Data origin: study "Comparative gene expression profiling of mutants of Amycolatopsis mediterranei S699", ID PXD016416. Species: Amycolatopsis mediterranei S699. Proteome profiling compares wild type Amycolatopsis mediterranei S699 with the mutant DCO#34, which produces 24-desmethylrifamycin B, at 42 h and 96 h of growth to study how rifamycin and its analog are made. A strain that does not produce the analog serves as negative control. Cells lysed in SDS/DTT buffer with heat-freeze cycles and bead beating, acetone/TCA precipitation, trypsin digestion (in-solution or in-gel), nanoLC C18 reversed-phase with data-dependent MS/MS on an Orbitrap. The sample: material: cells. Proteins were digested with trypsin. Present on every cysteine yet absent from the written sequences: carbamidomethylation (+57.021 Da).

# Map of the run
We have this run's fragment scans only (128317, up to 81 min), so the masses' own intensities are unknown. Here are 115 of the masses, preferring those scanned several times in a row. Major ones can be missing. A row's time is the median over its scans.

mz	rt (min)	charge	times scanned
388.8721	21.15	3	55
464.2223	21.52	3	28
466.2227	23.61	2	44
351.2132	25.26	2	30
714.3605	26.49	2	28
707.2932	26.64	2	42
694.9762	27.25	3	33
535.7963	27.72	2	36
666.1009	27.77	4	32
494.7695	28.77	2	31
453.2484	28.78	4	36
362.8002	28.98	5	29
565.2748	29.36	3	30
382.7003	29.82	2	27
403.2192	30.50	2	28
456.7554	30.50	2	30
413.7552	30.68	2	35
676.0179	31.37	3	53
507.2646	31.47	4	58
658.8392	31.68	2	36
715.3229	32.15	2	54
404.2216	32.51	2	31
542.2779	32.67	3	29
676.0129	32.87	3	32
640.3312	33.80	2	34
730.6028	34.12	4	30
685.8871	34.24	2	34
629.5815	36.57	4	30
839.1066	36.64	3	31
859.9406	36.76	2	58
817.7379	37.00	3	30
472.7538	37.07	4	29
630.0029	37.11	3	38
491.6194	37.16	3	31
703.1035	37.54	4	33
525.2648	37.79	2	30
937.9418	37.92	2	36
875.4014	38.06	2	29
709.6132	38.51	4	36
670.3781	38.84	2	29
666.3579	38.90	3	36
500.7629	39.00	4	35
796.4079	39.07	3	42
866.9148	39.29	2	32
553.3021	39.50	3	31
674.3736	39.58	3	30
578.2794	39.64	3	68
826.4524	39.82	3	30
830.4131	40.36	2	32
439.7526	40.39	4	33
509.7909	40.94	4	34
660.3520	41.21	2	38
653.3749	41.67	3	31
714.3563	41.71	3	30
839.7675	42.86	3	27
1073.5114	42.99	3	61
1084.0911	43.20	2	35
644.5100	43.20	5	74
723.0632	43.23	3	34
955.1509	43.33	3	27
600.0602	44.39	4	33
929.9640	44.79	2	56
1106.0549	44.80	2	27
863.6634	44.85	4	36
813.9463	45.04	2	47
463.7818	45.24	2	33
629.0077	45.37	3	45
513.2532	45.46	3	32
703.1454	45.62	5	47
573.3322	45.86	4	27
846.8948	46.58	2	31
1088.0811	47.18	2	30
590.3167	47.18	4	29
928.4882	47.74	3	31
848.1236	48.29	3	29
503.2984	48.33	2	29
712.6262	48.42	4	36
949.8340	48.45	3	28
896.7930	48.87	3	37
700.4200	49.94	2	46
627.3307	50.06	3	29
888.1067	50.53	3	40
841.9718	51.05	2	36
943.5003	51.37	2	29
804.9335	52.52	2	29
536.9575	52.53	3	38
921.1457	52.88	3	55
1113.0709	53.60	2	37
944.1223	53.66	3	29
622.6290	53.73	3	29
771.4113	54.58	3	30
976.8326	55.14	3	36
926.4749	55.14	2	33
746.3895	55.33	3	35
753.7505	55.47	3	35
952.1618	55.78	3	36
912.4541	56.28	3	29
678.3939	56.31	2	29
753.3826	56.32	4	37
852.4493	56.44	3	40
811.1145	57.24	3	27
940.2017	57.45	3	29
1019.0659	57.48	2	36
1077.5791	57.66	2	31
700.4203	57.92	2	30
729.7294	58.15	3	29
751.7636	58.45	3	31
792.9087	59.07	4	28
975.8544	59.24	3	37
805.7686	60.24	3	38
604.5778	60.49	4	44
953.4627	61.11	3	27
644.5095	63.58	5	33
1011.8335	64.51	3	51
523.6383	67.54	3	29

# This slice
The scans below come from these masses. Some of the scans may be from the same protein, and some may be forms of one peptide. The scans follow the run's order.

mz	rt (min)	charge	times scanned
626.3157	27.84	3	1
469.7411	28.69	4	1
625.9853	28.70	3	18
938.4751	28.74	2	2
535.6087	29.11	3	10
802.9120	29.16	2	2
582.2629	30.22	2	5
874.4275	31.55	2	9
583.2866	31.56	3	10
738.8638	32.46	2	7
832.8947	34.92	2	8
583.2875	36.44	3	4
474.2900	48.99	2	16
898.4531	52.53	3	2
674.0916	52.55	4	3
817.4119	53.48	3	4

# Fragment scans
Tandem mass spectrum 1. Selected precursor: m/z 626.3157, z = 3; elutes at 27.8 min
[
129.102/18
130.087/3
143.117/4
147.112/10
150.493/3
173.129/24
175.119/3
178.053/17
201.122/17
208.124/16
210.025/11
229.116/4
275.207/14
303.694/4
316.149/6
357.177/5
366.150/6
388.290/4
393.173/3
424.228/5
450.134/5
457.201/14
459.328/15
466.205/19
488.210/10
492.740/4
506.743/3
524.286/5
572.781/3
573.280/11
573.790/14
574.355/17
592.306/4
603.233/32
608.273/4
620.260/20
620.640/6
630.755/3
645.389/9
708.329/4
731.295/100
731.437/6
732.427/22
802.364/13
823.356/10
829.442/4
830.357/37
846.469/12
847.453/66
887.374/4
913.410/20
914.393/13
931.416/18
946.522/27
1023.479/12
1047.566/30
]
Assigned peaks: 147.112 -> y1; 275.207 -> y2; 388.290 -> y3; 459.328 -> y4; 574.355 -> y5; 645.389 -> y6; 732.427 -> y7; 847.453 -> y8; 424.228 -> y8²⁺; 946.522 -> y9; 1047.566 -> y10; 524.286 -> y10²⁺; 488.210 -> b4; 603.233 -> b5; 731.295 -> b6; 366.150 -> b6²⁺; 830.357 -> b7; 931.416 -> b8; 466.205 -> b8²⁺; 129.102 -> y1-H2O; 130.087 -> y1-NH3; 829.442 -> y8-H2O; 913.410 -> b8-H2O; 914.393 -> b8-NH3; 457.201 -> b8-H2O²⁺; 506.743 -> b9-H2O²⁺; 802.364 -> a7; 620.640 -> precursor-NH3³⁺; 173.129 -> internal-VT-CO; 201.122 -> internal-VT; 316.149 -> internal-TVD
Ranked matches:
- DRTDDQVTVDSAN(+0.98)AIKK (confidence 0.99)

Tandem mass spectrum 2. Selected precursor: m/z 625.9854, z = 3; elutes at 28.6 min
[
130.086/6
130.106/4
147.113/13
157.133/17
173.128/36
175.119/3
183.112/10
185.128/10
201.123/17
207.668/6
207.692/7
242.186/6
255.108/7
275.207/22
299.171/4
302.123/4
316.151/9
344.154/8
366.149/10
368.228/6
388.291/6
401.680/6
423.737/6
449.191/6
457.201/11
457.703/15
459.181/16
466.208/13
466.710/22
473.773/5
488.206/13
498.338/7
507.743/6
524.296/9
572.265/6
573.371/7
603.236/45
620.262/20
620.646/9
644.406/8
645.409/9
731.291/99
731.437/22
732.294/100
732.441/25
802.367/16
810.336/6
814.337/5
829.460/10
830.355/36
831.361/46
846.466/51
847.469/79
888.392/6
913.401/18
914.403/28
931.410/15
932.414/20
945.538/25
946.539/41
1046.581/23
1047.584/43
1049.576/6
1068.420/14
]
Against scan 1, the neutral mass is about 0.99 Da lighter. The peaks in common include that scan's b6, b6²⁺, b7, b8, b8²⁺, y1, y2 and y3. Moved by the same mass, divided by the ion's charge: scan 1's y5 to 573.371, y6 to 644.406, y7 to 731.437, y8 to 846.466, y8²⁺ to 423.737.
Assigned peaks: 147.113 -> y1; 275.207 -> y2; 388.291 -> y3; 573.371 -> y5; 644.406 -> y6; 731.437 -> y7; 846.466 -> y8; 423.737 -> y8²⁺; 945.538 -> y9; 1046.581 -> y10; 488.206 -> b4; 603.236 -> b5; 302.123 -> b5²⁺; 731.291 -> b6; 366.149 -> b6²⁺; 830.355 -> b7; 931.410 -> b8; 466.208 -> b8²⁺; 130.086 -> y1-NH3; 255.108 -> b2-NH3; 913.401 -> b8-H2O; 457.201 -> b8-H2O²⁺; 802.367 -> a7; 157.133 -> internal-AI-CO; 173.128 -> internal-VT-CO; 183.112 -> internal-VT-H2O; 185.128 -> internal-AI; 201.123 -> internal-VT; 242.186 -> internal-IK; 299.171 -> internal-NAI; 316.151 -> internal-TVD; 344.154 -> internal-SANA
Ranked matches:
- DRTDDQVTVDSANAIKK (confidence 0.99)

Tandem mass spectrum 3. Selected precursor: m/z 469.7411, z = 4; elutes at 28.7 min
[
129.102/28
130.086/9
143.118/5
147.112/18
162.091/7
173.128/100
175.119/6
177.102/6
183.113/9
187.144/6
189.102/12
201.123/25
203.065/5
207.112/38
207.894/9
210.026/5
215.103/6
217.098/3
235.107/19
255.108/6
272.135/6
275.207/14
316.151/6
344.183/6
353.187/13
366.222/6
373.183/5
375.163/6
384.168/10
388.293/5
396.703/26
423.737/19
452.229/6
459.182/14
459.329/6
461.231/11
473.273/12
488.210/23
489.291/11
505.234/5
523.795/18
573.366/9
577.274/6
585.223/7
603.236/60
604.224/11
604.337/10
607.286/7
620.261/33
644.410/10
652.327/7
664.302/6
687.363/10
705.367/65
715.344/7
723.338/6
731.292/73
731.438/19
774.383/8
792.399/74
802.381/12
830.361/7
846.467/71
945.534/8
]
Same neutral mass as scan 2, in a different charge state and at about the same time. Recurring here: that scan's y2, y3, y5, y6, y7, y8, y8²⁺ and y9.
Assigned peaks: 147.112 -> y1; 275.207 -> y2; 388.293 -> y3; 459.329 -> y4; 573.366 -> y5; 644.410 -> y6; 731.438 -> y7; 366.222 -> y7²⁺; 846.467 -> y8; 423.737 -> y8²⁺; 945.534 -> y9; 473.273 -> y9²⁺; 523.795 -> y10²⁺; 272.135 -> b2; 373.183 -> b3; 488.210 -> b4; 603.236 -> b5; 731.292 -> b6; 830.361 -> b7; 129.102 -> y1-H2O; 130.086 -> y1-NH3; 255.108 -> b2-NH3; 585.223 -> b5-H2O; 316.151 -> internal-TVD
Ranked matches:
- DRTDDQVTVDSANAIKK (confidence 0.99)
Further peaks fit a co-eluting peptide: FSTDRWK (2+, m/z 470.24): 235.107 -> b2; 489.291 -> y3; 607.286 -> b5; 705.367 -> y5; 792.399 -> y6

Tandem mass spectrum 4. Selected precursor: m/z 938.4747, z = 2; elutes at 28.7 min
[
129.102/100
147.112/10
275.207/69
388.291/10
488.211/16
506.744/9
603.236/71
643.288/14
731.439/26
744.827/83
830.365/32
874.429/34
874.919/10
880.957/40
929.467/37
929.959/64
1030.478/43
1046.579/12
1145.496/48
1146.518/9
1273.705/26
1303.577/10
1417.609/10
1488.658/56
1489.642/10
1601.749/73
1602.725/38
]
The same neutral mass as scan 3, in a different charge state and at about the same time. Recurring here: that scan's b4, b5, b7, y1, y2, y3 and y7.
Assigned peaks: 147.112 -> y1; 275.207 -> y2; 388.291 -> y3; 731.439 -> y7; 1046.579 -> y10; 1273.705 -> y12; 880.957 -> y16²⁺; 488.211 -> b4; 603.236 -> b5; 830.365 -> b7; 1030.478 -> b9; 1145.496 -> b10; 1303.577 -> b12; 1417.609 -> b13; 1488.658 -> b14; 744.827 -> b14²⁺; 1601.749 -> b15; 129.102 -> y1-H2O; 506.744 -> b9-H2O²⁺; 643.288 -> b12-H2O²⁺; 929.467 -> precursor-H2O²⁺; 929.959 -> precursor-NH3²⁺
Ranked matches:
- DRTDDQVTVDSANAIKK (confidence 0.99)

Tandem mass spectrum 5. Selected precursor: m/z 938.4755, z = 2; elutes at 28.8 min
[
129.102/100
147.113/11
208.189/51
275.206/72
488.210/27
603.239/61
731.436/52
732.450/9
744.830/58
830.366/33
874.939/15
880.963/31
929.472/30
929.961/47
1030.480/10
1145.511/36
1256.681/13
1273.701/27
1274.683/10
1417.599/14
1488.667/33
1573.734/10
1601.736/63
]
The same neutral mass as scan 3, at another charge and at about the same time. The peaks in common include scan 3's b4, b5, b7, y1, y2 and y7.
Assigned peaks: 147.113 -> y1; 275.206 -> y2; 731.436 -> y7; 1273.701 -> y12; 880.963 -> y16²⁺; 488.210 -> b4; 603.239 -> b5; 830.366 -> b7; 1030.480 -> b9; 1145.511 -> b10; 1417.599 -> b13; 1488.667 -> b14; 744.830 -> b14²⁺; 1601.736 -> b15; 129.102 -> y1-H2O; 1256.681 -> y12-NH3; 929.472 -> precursor-H2O²⁺; 929.961 -> precursor-NH3²⁺
Ranked matches:
- DRTDDQVTVDSANAIKK (confidence 0.99)

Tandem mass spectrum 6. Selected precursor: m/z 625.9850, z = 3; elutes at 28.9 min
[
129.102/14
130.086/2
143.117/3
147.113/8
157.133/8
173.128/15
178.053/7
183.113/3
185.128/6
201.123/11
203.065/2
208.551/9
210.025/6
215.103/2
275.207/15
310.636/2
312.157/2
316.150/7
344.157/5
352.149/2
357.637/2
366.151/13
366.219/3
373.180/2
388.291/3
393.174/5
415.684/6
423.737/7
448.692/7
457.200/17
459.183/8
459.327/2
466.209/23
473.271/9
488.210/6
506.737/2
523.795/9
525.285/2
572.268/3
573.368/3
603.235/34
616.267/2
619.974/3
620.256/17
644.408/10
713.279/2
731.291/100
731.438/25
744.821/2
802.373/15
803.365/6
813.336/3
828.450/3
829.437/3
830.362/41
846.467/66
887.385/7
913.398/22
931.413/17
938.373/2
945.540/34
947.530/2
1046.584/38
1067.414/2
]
Same precursor as scan 2 and at about the same time. The peaks in common include scan 2's y3, y5, y6, y7, y8, y8²⁺, y9 and y10.
Assigned peaks: 147.113 -> y1; 275.207 -> y2; 388.291 -> y3; 459.327 -> y4; 573.368 -> y5; 644.408 -> y6; 731.438 -> y7; 366.219 -> y7²⁺; 846.467 -> y8; 423.737 -> y8²⁺; 945.540 -> y9; 473.271 -> y9²⁺; 1046.584 -> y10; 523.795 -> y10²⁺; 373.180 -> b3; 488.210 -> b4; 603.235 -> b5; 731.291 -> b6; 366.151 -> b6²⁺; 830.362 -> b7; 415.684 -> b7²⁺; 931.413 -> b8; 466.209 -> b8²⁺; 129.102 -> y1-H2O; 130.086 -> y1-NH3; 828.450 -> y8-H2O; 829.437 -> y8-NH3; 713.279 -> b6-H2O; 357.637 -> b6-NH3²⁺; 813.336 -> b7-NH3; 913.398 -> b8-H2O; 457.200 -> b8-H2O²⁺; 506.737 -> b9-H2O²⁺; 619.974 -> precursor-H2O³⁺; 157.133 -> internal-AI-CO; 173.128 -> internal-VT-CO; 183.113 -> internal-VT-H2O; 185.128 -> internal-AI; 201.123 -> internal-VT; 203.065 -> internal-DS; 215.103 -> internal-VD; 316.150 -> internal-TVD; 344.157 -> internal-SANA
Ranked matches:
- DRTDDQVTVDSANAIKK (confidence 0.99)

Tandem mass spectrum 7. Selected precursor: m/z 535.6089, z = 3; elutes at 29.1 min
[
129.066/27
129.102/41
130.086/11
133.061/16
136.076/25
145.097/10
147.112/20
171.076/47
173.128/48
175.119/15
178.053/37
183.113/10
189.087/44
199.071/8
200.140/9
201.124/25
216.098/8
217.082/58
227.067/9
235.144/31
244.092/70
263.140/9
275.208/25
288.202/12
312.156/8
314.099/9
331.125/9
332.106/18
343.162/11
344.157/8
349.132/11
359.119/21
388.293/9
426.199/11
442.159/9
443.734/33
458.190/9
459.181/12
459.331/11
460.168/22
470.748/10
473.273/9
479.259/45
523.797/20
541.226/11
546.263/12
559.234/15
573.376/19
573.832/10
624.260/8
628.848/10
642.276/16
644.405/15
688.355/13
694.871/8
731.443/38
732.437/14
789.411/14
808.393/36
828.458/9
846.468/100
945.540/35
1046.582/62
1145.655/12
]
Against scan 6, the neutral mass is about 271.13 Da lighter. The peaks in common include scan 6's y5, y6, y7, y8, y9, y9²⁺, y10 and y10²⁺. Shifted by that mass: scan 6's b4 to 217.082 (b2 here), b5 to 332.106 (b3 here), b6 to 460.168 (b4 here), b7 to 559.234 (b5 here).
Assigned peaks: 147.112 -> y1; 275.208 -> y2; 388.293 -> y3; 459.331 -> y4; 573.376 -> y5; 644.405 -> y6; 731.443 -> y7; 846.468 -> y8; 945.540 -> y9; 473.273 -> y9²⁺; 1046.582 -> y10; 523.797 -> y10²⁺; 1145.655 -> y11; 694.871 -> y13²⁺; 217.082 -> b2; 332.106 -> b3; 460.168 -> b4; 559.234 -> b5; 129.102 -> y1-H2O; 130.086 -> y1-NH3; 828.458 -> y8-H2O; 628.848 -> y12-NH3²⁺; 199.071 -> b2-H2O; 314.099 -> b3-H2O; 442.159 -> b4-H2O; 541.226 -> b5-H2O; 642.276 -> b6-H2O; 189.087 -> a2; 173.128 -> internal-VT-CO; 183.113 -> internal-VT-H2O; 201.124 -> internal-VT; 216.098 -> internal-DQ-CO; 244.092 -> internal-DQ; 343.162 -> internal-DQV; 344.157 -> internal-SANA; 359.119 -> internal-DDQ; 458.190 -> internal-DDQV
Ranked matches:
- TDDQVTVDSANAIKK (confidence 0.99)

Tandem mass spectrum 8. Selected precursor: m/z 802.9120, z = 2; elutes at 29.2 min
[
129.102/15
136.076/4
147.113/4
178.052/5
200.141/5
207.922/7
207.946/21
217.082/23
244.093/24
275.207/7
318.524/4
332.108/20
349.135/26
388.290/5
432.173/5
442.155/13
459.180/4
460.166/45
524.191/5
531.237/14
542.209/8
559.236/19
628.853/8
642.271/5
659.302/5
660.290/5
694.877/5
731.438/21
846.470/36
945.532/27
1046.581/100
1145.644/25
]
Same neutral mass as scan 7, in a different charge state and at about the same time. Shared peaks include scan 7's y2, y3, y7, y8, y9, y10, y11 and y13²⁺.
Assigned peaks: 147.113 -> y1; 275.207 -> y2; 388.290 -> y3; 731.438 -> y7; 846.470 -> y8; 945.532 -> y9; 1046.581 -> y10; 1145.644 -> y11; 694.877 -> y13²⁺; 217.082 -> b2; 332.108 -> b3; 460.166 -> b4; 559.236 -> b5; 660.290 -> b6; 129.102 -> y1-H2O; 628.853 -> y12-NH3²⁺; 442.155 -> b4-H2O; 542.209 -> b5-NH3; 642.271 -> b6-H2O; 432.173 -> a4; 531.237 -> a5; 244.093 -> internal-DQ
Ranked matches:
- TDDQVTVDSANAIKK (confidence 0.99)

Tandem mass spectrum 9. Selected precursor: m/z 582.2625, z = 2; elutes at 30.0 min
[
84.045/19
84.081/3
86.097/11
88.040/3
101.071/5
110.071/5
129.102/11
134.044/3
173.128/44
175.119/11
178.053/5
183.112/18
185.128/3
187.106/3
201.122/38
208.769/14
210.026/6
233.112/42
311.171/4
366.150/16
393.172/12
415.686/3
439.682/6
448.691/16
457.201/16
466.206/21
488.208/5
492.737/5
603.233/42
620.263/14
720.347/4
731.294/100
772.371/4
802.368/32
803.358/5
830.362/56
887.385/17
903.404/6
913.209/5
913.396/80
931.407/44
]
Against scan 6, this peptide measures about 712.42 Da lighter. The peaks in common include that scan's b4, b5, b6, b6²⁺, b7, b7²⁺, b8 and b8²⁺. Shifted by that mass: scan 6's y8 to 134.044 (y1 here), y9 to 233.112 (y2 here).
Assigned peaks: 134.044 -> y1; 233.112 -> y2; 488.208 -> b4; 603.233 -> b5; 731.294 -> b6; 366.150 -> b6²⁺; 830.362 -> b7; 415.686 -> b7²⁺; 931.407 -> b8; 466.206 -> b8²⁺; 913.396 -> b8-H2O; 457.201 -> b8-H2O²⁺; 88.040 -> a1; 802.368 -> a7; 173.128 -> internal-VT-CO; 183.112 -> internal-VT-H2O; 201.122 -> internal-VT; 84.045 -> immonium Q-NH3; 101.071 -> immonium Q
Ranked matches:
- DRTDDQVTVD (confidence 0.99)

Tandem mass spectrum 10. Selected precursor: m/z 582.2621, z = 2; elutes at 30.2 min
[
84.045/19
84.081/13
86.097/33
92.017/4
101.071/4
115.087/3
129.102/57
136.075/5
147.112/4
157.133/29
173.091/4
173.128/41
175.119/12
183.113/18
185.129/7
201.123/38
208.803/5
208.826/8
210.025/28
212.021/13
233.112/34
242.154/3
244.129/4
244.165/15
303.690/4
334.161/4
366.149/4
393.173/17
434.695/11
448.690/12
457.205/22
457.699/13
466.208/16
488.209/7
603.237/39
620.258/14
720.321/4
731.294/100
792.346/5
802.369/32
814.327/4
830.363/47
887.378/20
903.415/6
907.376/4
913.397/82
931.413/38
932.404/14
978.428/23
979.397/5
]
The same precursor as scan 9 and at about the same time. Shared peaks include that scan's b4, b5, b6, b6²⁺, b7, b8, b8²⁺ and y2.
Assigned peaks: 233.112 -> y2; 334.161 -> y3; 488.209 -> b4; 603.237 -> b5; 731.294 -> b6; 366.149 -> b6²⁺; 830.363 -> b7; 931.413 -> b8; 466.208 -> b8²⁺; 913.397 -> b8-H2O; 457.205 -> b8-H2O²⁺; 457.699 -> b8-NH3²⁺; 802.369 -> a7; 903.415 -> a8; 173.128 -> internal-VT-CO; 183.113 -> internal-VT-H2O; 201.123 -> internal-VT; 84.045 -> immonium Q-NH3; 101.071 -> immonium Q
Ranked matches:
- DRTDDQVTVD (confidence 0.99)

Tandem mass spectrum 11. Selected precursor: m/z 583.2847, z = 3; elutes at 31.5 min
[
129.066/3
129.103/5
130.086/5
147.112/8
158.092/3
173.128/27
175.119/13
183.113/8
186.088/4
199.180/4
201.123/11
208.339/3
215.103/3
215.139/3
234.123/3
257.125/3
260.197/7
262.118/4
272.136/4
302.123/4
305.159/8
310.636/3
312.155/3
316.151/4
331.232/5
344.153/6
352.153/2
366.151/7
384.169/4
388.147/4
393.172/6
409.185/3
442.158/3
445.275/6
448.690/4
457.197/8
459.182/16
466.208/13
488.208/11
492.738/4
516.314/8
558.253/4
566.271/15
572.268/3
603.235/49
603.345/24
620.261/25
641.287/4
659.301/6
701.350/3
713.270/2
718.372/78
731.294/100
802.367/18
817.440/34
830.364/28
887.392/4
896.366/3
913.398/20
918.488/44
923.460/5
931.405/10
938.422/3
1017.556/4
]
Relative to scan 6, this peptide measures about 128.10 Da lighter. Recurring here: scan 6's b4, b5, b6, b6²⁺, b7, b8, b8²⁺ and y1. Moved by the same mass: scan 6's y3 to 260.197 (y2 here), y4 to 331.232 (y3 here), y5 to 445.275 (y4 here), y6 to 516.314 (y5 here), y7 to 603.345 (y6 here).
Assigned peaks: 147.112 -> y1; 260.197 -> y2; 331.232 -> y3; 445.275 -> y4; 516.314 -> y5; 603.345 -> y6; 718.372 -> y7; 817.440 -> y8; 918.488 -> y9; 1017.556 -> y10; 272.136 -> b2; 488.208 -> b4; 603.235 -> b5; 302.123 -> b5²⁺; 731.294 -> b6; 366.151 -> b6²⁺; 830.364 -> b7; 931.405 -> b8; 466.208 -> b8²⁺; 129.103 -> y1-H2O; 130.086 -> y1-NH3; 701.350 -> y7-NH3; 913.398 -> b8-H2O; 802.367 -> a7; 158.092 -> internal-AN-CO; 173.128 -> internal-VT-CO; 183.113 -> internal-VT-H2O; 186.088 -> internal-AN; 201.123 -> internal-VT; 215.103 -> internal-VD; 257.125 -> internal-ANA; 316.151 -> internal-TVD; 344.153 -> internal-SANA; 388.147 -> internal-DSAN
Ranked matches:
- DRTDDQVTVDSANAIK (confidence 0.99)

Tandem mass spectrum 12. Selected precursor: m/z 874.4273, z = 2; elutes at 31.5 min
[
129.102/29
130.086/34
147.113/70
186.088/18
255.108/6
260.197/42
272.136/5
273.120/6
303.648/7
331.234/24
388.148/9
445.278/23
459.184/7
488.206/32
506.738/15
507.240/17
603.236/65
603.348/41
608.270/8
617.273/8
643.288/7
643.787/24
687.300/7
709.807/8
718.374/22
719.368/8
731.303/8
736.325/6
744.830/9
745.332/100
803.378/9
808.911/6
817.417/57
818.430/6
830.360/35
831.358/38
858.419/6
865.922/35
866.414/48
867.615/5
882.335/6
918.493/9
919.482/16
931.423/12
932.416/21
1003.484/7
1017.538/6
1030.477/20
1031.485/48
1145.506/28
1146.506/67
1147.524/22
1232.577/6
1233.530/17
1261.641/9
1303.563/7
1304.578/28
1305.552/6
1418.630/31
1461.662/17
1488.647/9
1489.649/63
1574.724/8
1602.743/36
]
The same neutral mass as scan 11, at another charge and at about the same time. Shared peaks include that scan's y1, y2, y3, y4, y6, y7, y9 and y10.
Assigned peaks: 147.113 -> y1; 260.197 -> y2; 331.234 -> y3; 445.278 -> y4; 603.348 -> y6; 718.374 -> y7; 918.493 -> y9; 1017.538 -> y10; 272.136 -> b2; 488.206 -> b4; 603.236 -> b5; 731.303 -> b6; 830.360 -> b7; 931.423 -> b8; 1030.477 -> b9; 1145.506 -> b10; 1303.563 -> b12; 1488.647 -> b14; 744.830 -> b14²⁺; 129.102 -> y1-H2O; 130.086 -> y1-NH3; 255.108 -> b2-NH3; 506.738 -> b9-H2O²⁺; 507.240 -> b9-NH3²⁺; 608.270 -> b11-NH3²⁺; 643.288 -> b12-H2O²⁺; 643.787 -> b12-NH3²⁺; 736.325 -> b14-NH3²⁺; 865.922 -> precursor-NH3²⁺; 186.088 -> internal-AN; 273.120 -> internal-SAN; 388.148 -> internal-DSAN; 831.358 -> b7+i
Ranked matches:
- DRTDDQVTVDSANAIK (confidence 0.99)

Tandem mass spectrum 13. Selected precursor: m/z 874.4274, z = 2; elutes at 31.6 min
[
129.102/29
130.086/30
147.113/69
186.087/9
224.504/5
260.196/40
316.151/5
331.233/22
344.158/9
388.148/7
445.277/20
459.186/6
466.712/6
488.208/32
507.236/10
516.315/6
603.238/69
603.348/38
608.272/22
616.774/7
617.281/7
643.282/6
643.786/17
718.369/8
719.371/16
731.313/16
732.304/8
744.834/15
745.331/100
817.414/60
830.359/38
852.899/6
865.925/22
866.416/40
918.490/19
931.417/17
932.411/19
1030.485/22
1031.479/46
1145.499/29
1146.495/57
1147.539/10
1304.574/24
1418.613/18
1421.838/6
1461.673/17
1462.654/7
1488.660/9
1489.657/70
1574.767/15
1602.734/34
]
Same precursor as scan 12 and at about the same time. Recurring here: scan 12's b14²⁺, y1, y2, y3, y4, y6, y7 and y9.
Assigned peaks: 147.113 -> y1; 260.196 -> y2; 331.233 -> y3; 445.277 -> y4; 516.315 -> y5; 603.348 -> y6; 718.369 -> y7; 918.490 -> y9; 488.208 -> b4; 603.238 -> b5; 830.359 -> b7; 931.417 -> b8; 1030.485 -> b9; 1145.499 -> b10; 616.774 -> b11²⁺; 1488.660 -> b14; 744.834 -> b14²⁺; 129.102 -> y1-H2O; 130.086 -> y1-NH3; 507.236 -> b9-NH3²⁺; 643.282 -> b12-H2O²⁺; 643.786 -> b12-NH3²⁺; 865.925 -> precursor-NH3²⁺; 186.087 -> internal-AN; 316.151 -> internal-TVD; 344.158 -> internal-SANA; 388.148 -> internal-DSAN; 617.281 -> b11²⁺+i
Ranked matches:
- DRTDDQVTVDSANAIK (confidence 0.99)

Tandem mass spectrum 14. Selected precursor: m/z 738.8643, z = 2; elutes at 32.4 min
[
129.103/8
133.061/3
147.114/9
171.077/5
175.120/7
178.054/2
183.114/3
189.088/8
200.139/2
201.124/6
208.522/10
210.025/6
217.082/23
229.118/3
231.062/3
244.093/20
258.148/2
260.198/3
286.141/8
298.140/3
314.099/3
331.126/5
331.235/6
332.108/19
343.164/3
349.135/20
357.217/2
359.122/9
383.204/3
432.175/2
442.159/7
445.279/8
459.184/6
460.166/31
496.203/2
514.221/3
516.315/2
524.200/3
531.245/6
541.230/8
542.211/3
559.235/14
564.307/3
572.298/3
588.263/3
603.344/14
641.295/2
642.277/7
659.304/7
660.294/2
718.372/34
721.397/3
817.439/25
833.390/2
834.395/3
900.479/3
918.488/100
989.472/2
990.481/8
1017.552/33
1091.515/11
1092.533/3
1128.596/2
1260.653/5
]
Against scan 7, the neutral mass is about 128.09 Da lighter. The peaks in common include scan 7's b2, b3, b4, b5 and y1. Shifted by that mass: that scan's y3 to 260.198 (y2 here), y4 to 331.235 (y3 here), y5 to 445.279 (y4 here), y6 to 516.315 (y5 here), y7 to 603.344 (y6 here).
Assigned peaks: 147.114 -> y1; 260.198 -> y2; 331.235 -> y3; 445.279 -> y4; 516.315 -> y5; 603.344 -> y6; 718.372 -> y7; 817.439 -> y8; 918.488 -> y9; 1017.552 -> y10; 1260.653 -> y12; 217.082 -> b2; 332.108 -> b3; 460.166 -> b4; 559.235 -> b5; 660.294 -> b6; 129.103 -> y1-H2O; 900.479 -> y9-H2O; 1128.596 -> y11-NH3; 564.307 -> y11-H2O²⁺; 314.099 -> b3-H2O; 442.159 -> b4-H2O; 541.230 -> b5-H2O; 542.211 -> b5-NH3; 642.277 -> b6-H2O; 189.088 -> a2; 432.175 -> a4; 183.114 -> internal-VT-H2O; 201.124 -> internal-VT; 231.062 -> internal-DD; 244.093 -> internal-DQ; 343.164 -> internal-DQV; 359.122 -> internal-DDQ
Ranked matches:
- TDDQVTVDSANAIK (confidence 0.99)

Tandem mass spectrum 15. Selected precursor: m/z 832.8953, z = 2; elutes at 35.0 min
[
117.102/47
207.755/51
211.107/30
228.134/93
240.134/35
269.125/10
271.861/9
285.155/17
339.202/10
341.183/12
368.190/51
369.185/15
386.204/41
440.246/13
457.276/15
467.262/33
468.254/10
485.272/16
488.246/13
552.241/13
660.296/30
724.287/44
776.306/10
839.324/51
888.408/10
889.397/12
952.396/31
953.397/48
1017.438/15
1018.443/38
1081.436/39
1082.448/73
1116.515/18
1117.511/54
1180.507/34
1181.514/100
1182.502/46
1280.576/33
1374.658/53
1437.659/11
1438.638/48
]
Assigned peaks: 552.241 -> y4; 724.287 -> y6; 839.324 -> y7; 952.396 -> y8; 1081.436 -> y9; 1180.507 -> y10; 1437.659 -> y13; 228.134 -> b2; 285.155 -> b3; 386.204 -> b4; 485.272 -> b5; 488.246 -> y4-CH4SO; 660.296 -> y6-CH4SO; 888.408 -> y8-CH4SO; 1017.438 -> y9-CH4SO; 1116.515 -> y10-CH4SO; 211.107 -> b2-NH3; 368.190 -> b4-H2O; 467.262 -> b5-H2O; 468.254 -> b5-NH3; 457.276 -> a5
Ranked matches:
- VQGTVVELDGDEM(+15.99)TR (confidence 0.99)

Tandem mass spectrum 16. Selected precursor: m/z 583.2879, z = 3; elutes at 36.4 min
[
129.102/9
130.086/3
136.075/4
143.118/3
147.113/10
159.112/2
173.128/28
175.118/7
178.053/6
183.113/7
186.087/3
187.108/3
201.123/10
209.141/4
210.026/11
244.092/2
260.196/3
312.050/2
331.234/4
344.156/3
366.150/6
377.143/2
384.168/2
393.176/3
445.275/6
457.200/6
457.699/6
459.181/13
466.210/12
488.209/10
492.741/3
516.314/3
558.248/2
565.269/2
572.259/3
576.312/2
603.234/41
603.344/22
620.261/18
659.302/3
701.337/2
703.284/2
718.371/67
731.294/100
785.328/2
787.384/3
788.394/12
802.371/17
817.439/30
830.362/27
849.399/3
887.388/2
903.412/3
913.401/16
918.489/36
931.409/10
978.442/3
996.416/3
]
The same neutral mass as scan 13, at another charge, but 5 min later. Shared peaks include that scan's y1, y2, y3, y4, y5, y6, y7 and y9.
Assigned peaks: 147.113 -> y1; 260.196 -> y2; 331.234 -> y3; 445.275 -> y4; 516.314 -> y5; 603.344 -> y6; 718.371 -> y7; 817.439 -> y8; 918.489 -> y9; 488.209 -> b4; 603.234 -> b5; 731.294 -> b6; 366.150 -> b6²⁺; 830.362 -> b7; 931.409 -> b8; 466.210 -> b8²⁺; 129.102 -> y1-H2O; 130.086 -> y1-NH3; 913.401 -> b8-H2O; 457.200 -> b8-H2O²⁺; 457.699 -> b8-NH3²⁺; 802.371 -> a7; 903.412 -> a8; 173.128 -> internal-VT-CO; 183.113 -> internal-VT-H2O; 186.087 -> internal-AN; 201.123 -> internal-VT; 244.092 -> internal-DQ; 344.156 -> internal-SANA
Ranked matches:
- DRTDDQVTVDSANAIK (confidence 0.99)

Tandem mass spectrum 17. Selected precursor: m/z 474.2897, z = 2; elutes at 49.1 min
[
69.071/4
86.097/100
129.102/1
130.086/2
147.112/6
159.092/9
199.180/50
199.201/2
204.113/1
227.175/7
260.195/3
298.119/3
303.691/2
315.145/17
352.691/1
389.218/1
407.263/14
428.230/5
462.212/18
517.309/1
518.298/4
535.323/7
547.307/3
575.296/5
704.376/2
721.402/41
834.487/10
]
Assigned peaks: 147.112 -> y1; 260.195 -> y2; 407.263 -> y3; 535.323 -> y4; 721.402 -> y5; 834.487 -> y6; 227.175 -> b2; 129.102 -> y1-H2O; 130.086 -> y1-NH3; 517.309 -> y4-H2O; 518.298 -> y4-NH3; 704.376 -> y5-NH3; 352.691 -> y5-NH3²⁺; 199.180 -> a2; 315.145 -> internal-WQ; 389.218 -> internal-QFI; 428.230 -> internal-IWQ; 462.212 -> internal-WQF; 575.296 -> internal-IWQF; 86.097 -> immonium L/I; 159.092 -> immonium W
Ranked matches:
- IIWQFIK (confidence 0.99)

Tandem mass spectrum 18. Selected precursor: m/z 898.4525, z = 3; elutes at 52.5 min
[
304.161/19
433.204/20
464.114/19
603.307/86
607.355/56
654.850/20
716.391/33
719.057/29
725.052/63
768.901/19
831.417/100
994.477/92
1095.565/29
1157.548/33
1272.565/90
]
Assigned peaks: 304.161 -> y2; 433.204 -> y3; 603.307 -> y5; 716.391 -> y6; 831.417 -> y7; 994.477 -> y8; 1157.548 -> y9; 1272.565 -> y10; 607.355 -> b5; 1095.565 -> b9; 654.850 -> b11²⁺; 768.901 -> b13²⁺
Ranked matches:
- DKLIHPYLDVNLDYYDLGIEER (confidence 0.99)

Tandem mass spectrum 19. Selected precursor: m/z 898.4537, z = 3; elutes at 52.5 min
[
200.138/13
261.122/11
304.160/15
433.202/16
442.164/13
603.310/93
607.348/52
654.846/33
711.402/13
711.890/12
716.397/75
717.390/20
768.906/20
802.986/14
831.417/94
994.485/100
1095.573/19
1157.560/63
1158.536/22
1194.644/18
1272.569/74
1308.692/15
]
The same precursor as scan 18 and at about the same time. Recurring here: scan 18's y2, y3, y5, y6, y7, y8, y9 and y10.
Assigned peaks: 304.160 -> y2; 433.202 -> y3; 603.310 -> y5; 716.397 -> y6; 831.417 -> y7; 994.485 -> y8; 1157.560 -> y9; 1272.569 -> y10; 607.348 -> b5; 1095.573 -> b9; 1194.644 -> b10; 1308.692 -> b11; 654.846 -> b11²⁺; 711.402 -> b12²⁺; 768.906 -> b13²⁺; 261.122 -> internal-PY
Ranked matches:
- DKLIHPYLDVNLDYYDLGIEER (confidence 0.99)

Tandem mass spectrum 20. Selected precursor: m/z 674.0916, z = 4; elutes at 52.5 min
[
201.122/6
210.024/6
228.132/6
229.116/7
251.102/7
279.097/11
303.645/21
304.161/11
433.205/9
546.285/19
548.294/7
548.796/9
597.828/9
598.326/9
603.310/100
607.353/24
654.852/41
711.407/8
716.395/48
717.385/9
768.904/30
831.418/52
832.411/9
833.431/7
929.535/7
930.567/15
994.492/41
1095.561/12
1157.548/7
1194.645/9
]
Same neutral mass as scan 18, at another charge and at about the same time. The peaks in common include scan 18's b13²⁺, y2, y3, y5, y6, y7, y8 and y9.
Assigned peaks: 304.161 -> y2; 433.205 -> y3; 546.285 -> y4; 603.310 -> y5; 716.395 -> y6; 831.418 -> y7; 994.492 -> y8; 1157.548 -> y9; 607.353 -> b5; 548.294 -> b9²⁺; 1194.645 -> b10; 597.828 -> b10²⁺; 654.852 -> b11²⁺; 768.904 -> b13²⁺; 201.122 -> internal-LD-CO; 228.132 -> internal-NL; 229.116 -> internal-LD; 251.102 -> internal-DY-CO; 279.097 -> internal-DY; 548.796 -> b9²⁺+i; 598.326 -> b10²⁺+i
Ranked matches:
- DKLIHPYLDVNLDYYDLGIEER (confidence 0.99)

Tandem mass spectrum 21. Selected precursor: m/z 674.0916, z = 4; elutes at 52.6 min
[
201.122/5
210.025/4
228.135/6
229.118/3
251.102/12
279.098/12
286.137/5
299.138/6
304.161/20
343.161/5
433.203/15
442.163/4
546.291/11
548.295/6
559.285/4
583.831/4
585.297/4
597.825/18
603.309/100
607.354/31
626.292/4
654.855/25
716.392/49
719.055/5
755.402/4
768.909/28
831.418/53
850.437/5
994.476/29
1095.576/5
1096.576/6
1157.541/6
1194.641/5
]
The same precursor as scan 20 and at about the same time. Shared peaks include that scan's y2, y3, y4, y5, y6, y7, y8 and y9.
Assigned peaks: 304.161 -> y2; 433.203 -> y3; 546.291 -> y4; 603.309 -> y5; 716.392 -> y6; 831.418 -> y7; 994.476 -> y8; 1157.541 -> y9; 607.354 -> b5; 1095.576 -> b9; 548.295 -> b9²⁺; 1194.641 -> b10; 597.825 -> b10²⁺; 654.855 -> b11²⁺; 768.909 -> b13²⁺; 850.437 -> b14²⁺; 585.297 -> y5-H2O; 201.122 -> internal-LD-CO; 228.135 -> internal-NL; 229.118 -> internal-LD; 251.102 -> internal-DY-CO; 279.098 -> internal-DY; 286.137 -> internal-DLG; 343.161 -> internal-NLD; 1096.576 -> b9+i
Ranked matches:
- DKLIHPYLDVNLDYYDLGIEER (confidence 0.99)

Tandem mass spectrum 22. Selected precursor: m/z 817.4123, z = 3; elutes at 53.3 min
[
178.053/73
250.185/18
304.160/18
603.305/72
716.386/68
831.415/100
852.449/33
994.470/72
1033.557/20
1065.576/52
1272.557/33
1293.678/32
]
Compared with scan 18, this peptide measures about 243.12 Da lighter. Recurring here: that scan's y2, y5, y6, y7, y8 and y10. Shifted by that mass: that scan's b9 to 852.449 (b7 here).
Assigned peaks: 304.160 -> y2; 603.305 -> y5; 716.386 -> y6; 831.415 -> y7; 994.470 -> y8; 1272.557 -> y10; 852.449 -> b7; 1065.576 -> b9; 1293.678 -> b11
Ranked matches:
- LIHPYLDVNLDYYDLGIEER (confidence 0.90)

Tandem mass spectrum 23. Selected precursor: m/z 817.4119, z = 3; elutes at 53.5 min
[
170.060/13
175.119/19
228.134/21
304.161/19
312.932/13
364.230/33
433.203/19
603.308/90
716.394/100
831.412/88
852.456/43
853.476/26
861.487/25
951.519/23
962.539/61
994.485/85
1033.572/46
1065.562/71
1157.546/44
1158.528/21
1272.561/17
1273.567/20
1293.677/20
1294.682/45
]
Same precursor as scan 22 and at about the same time. Recurring here: that scan's b9, b11, y2, y5, y6, y7, y8 and y10.
Assigned peaks: 175.119 -> y1; 304.161 -> y2; 433.203 -> y3; 603.308 -> y5; 716.394 -> y6; 831.412 -> y7; 994.485 -> y8; 1157.546 -> y9; 1272.561 -> y10; 364.230 -> b3; 852.456 -> b7; 951.519 -> b8; 1065.562 -> b9; 1293.677 -> b11; 228.134 -> internal-NL; 1273.567 -> y10+i
Ranked matches:
- LIHPYLDVNLDYYDLGIEER (confidence 0.99)

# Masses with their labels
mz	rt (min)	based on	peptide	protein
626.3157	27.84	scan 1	DRTDDQVTVDSAN(+0.98)AIKK	Isocitrate dehydrogenase [NADP] (A0A9R0U699)
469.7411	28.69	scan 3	DRTDDQVTVDSANAIKK	Isocitrate dehydrogenase [NADP] (A0A9R0U699)
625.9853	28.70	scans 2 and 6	DRTDDQVTVDSANAIKK	Isocitrate dehydrogenase [NADP] (A0A9R0U699)
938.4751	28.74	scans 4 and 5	DRTDDQVTVDSANAIKK	Isocitrate dehydrogenase [NADP] (A0A9R0U699)
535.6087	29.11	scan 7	TDDQVTVDSANAIKK	Isocitrate dehydrogenase [NADP] (A0A9R0U699)
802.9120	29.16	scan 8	TDDQVTVDSANAIKK	Isocitrate dehydrogenase [NADP] (A0A9R0U699)
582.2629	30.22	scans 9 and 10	DRTDDQVTVD	Isocitrate dehydrogenase [NADP] (A0A9R0U699)
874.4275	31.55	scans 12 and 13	DRTDDQVTVDSANAIK	Isocitrate dehydrogenase [NADP] (A0A9R0U699)
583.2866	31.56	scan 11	DRTDDQVTVDSANAIK	Isocitrate dehydrogenase [NADP] (A0A9R0U699)
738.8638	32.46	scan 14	TDDQVTVDSANAIK	Isocitrate dehydrogenase [NADP] (A0A9R0U699)
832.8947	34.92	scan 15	VQGTVVELDGDEM(+15.99)TR	Isocitrate dehydrogenase [NADP] (A0A9R0U699)
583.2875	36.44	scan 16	DRTDDQVTVDSANAIK	Isocitrate dehydrogenase [NADP] (A0A9R0U699)
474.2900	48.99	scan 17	IIWQFIK	Isocitrate dehydrogenase [NADP] (A0A9R0U699)
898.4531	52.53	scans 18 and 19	DKLIHPYLDVNLDYYDLGIEER	Isocitrate dehydrogenase [NADP] (A0A9R0U699)
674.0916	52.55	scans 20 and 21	DKLIHPYLDVNLDYYDLGIEER	Isocitrate dehydrogenase [NADP] (A0A9R0U699)
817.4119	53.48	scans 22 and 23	LIHPYLDVNLDYYDLGIEER	Isocitrate dehydrogenase [NADP] (A0A9R0U699)

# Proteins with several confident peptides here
- Scans 1, 2, 3, 4, 5, 6, 7, 8, 9, 10, 11, 12, 13, 14, 15, 16, 17, 18, 19, 20, 21, 22 and 23: 9 peptides of Isocitrate dehydrogenase [NADP] (RAM_04255, A0A9R0U699). These scans cover residues 6-66 of its 407 residues.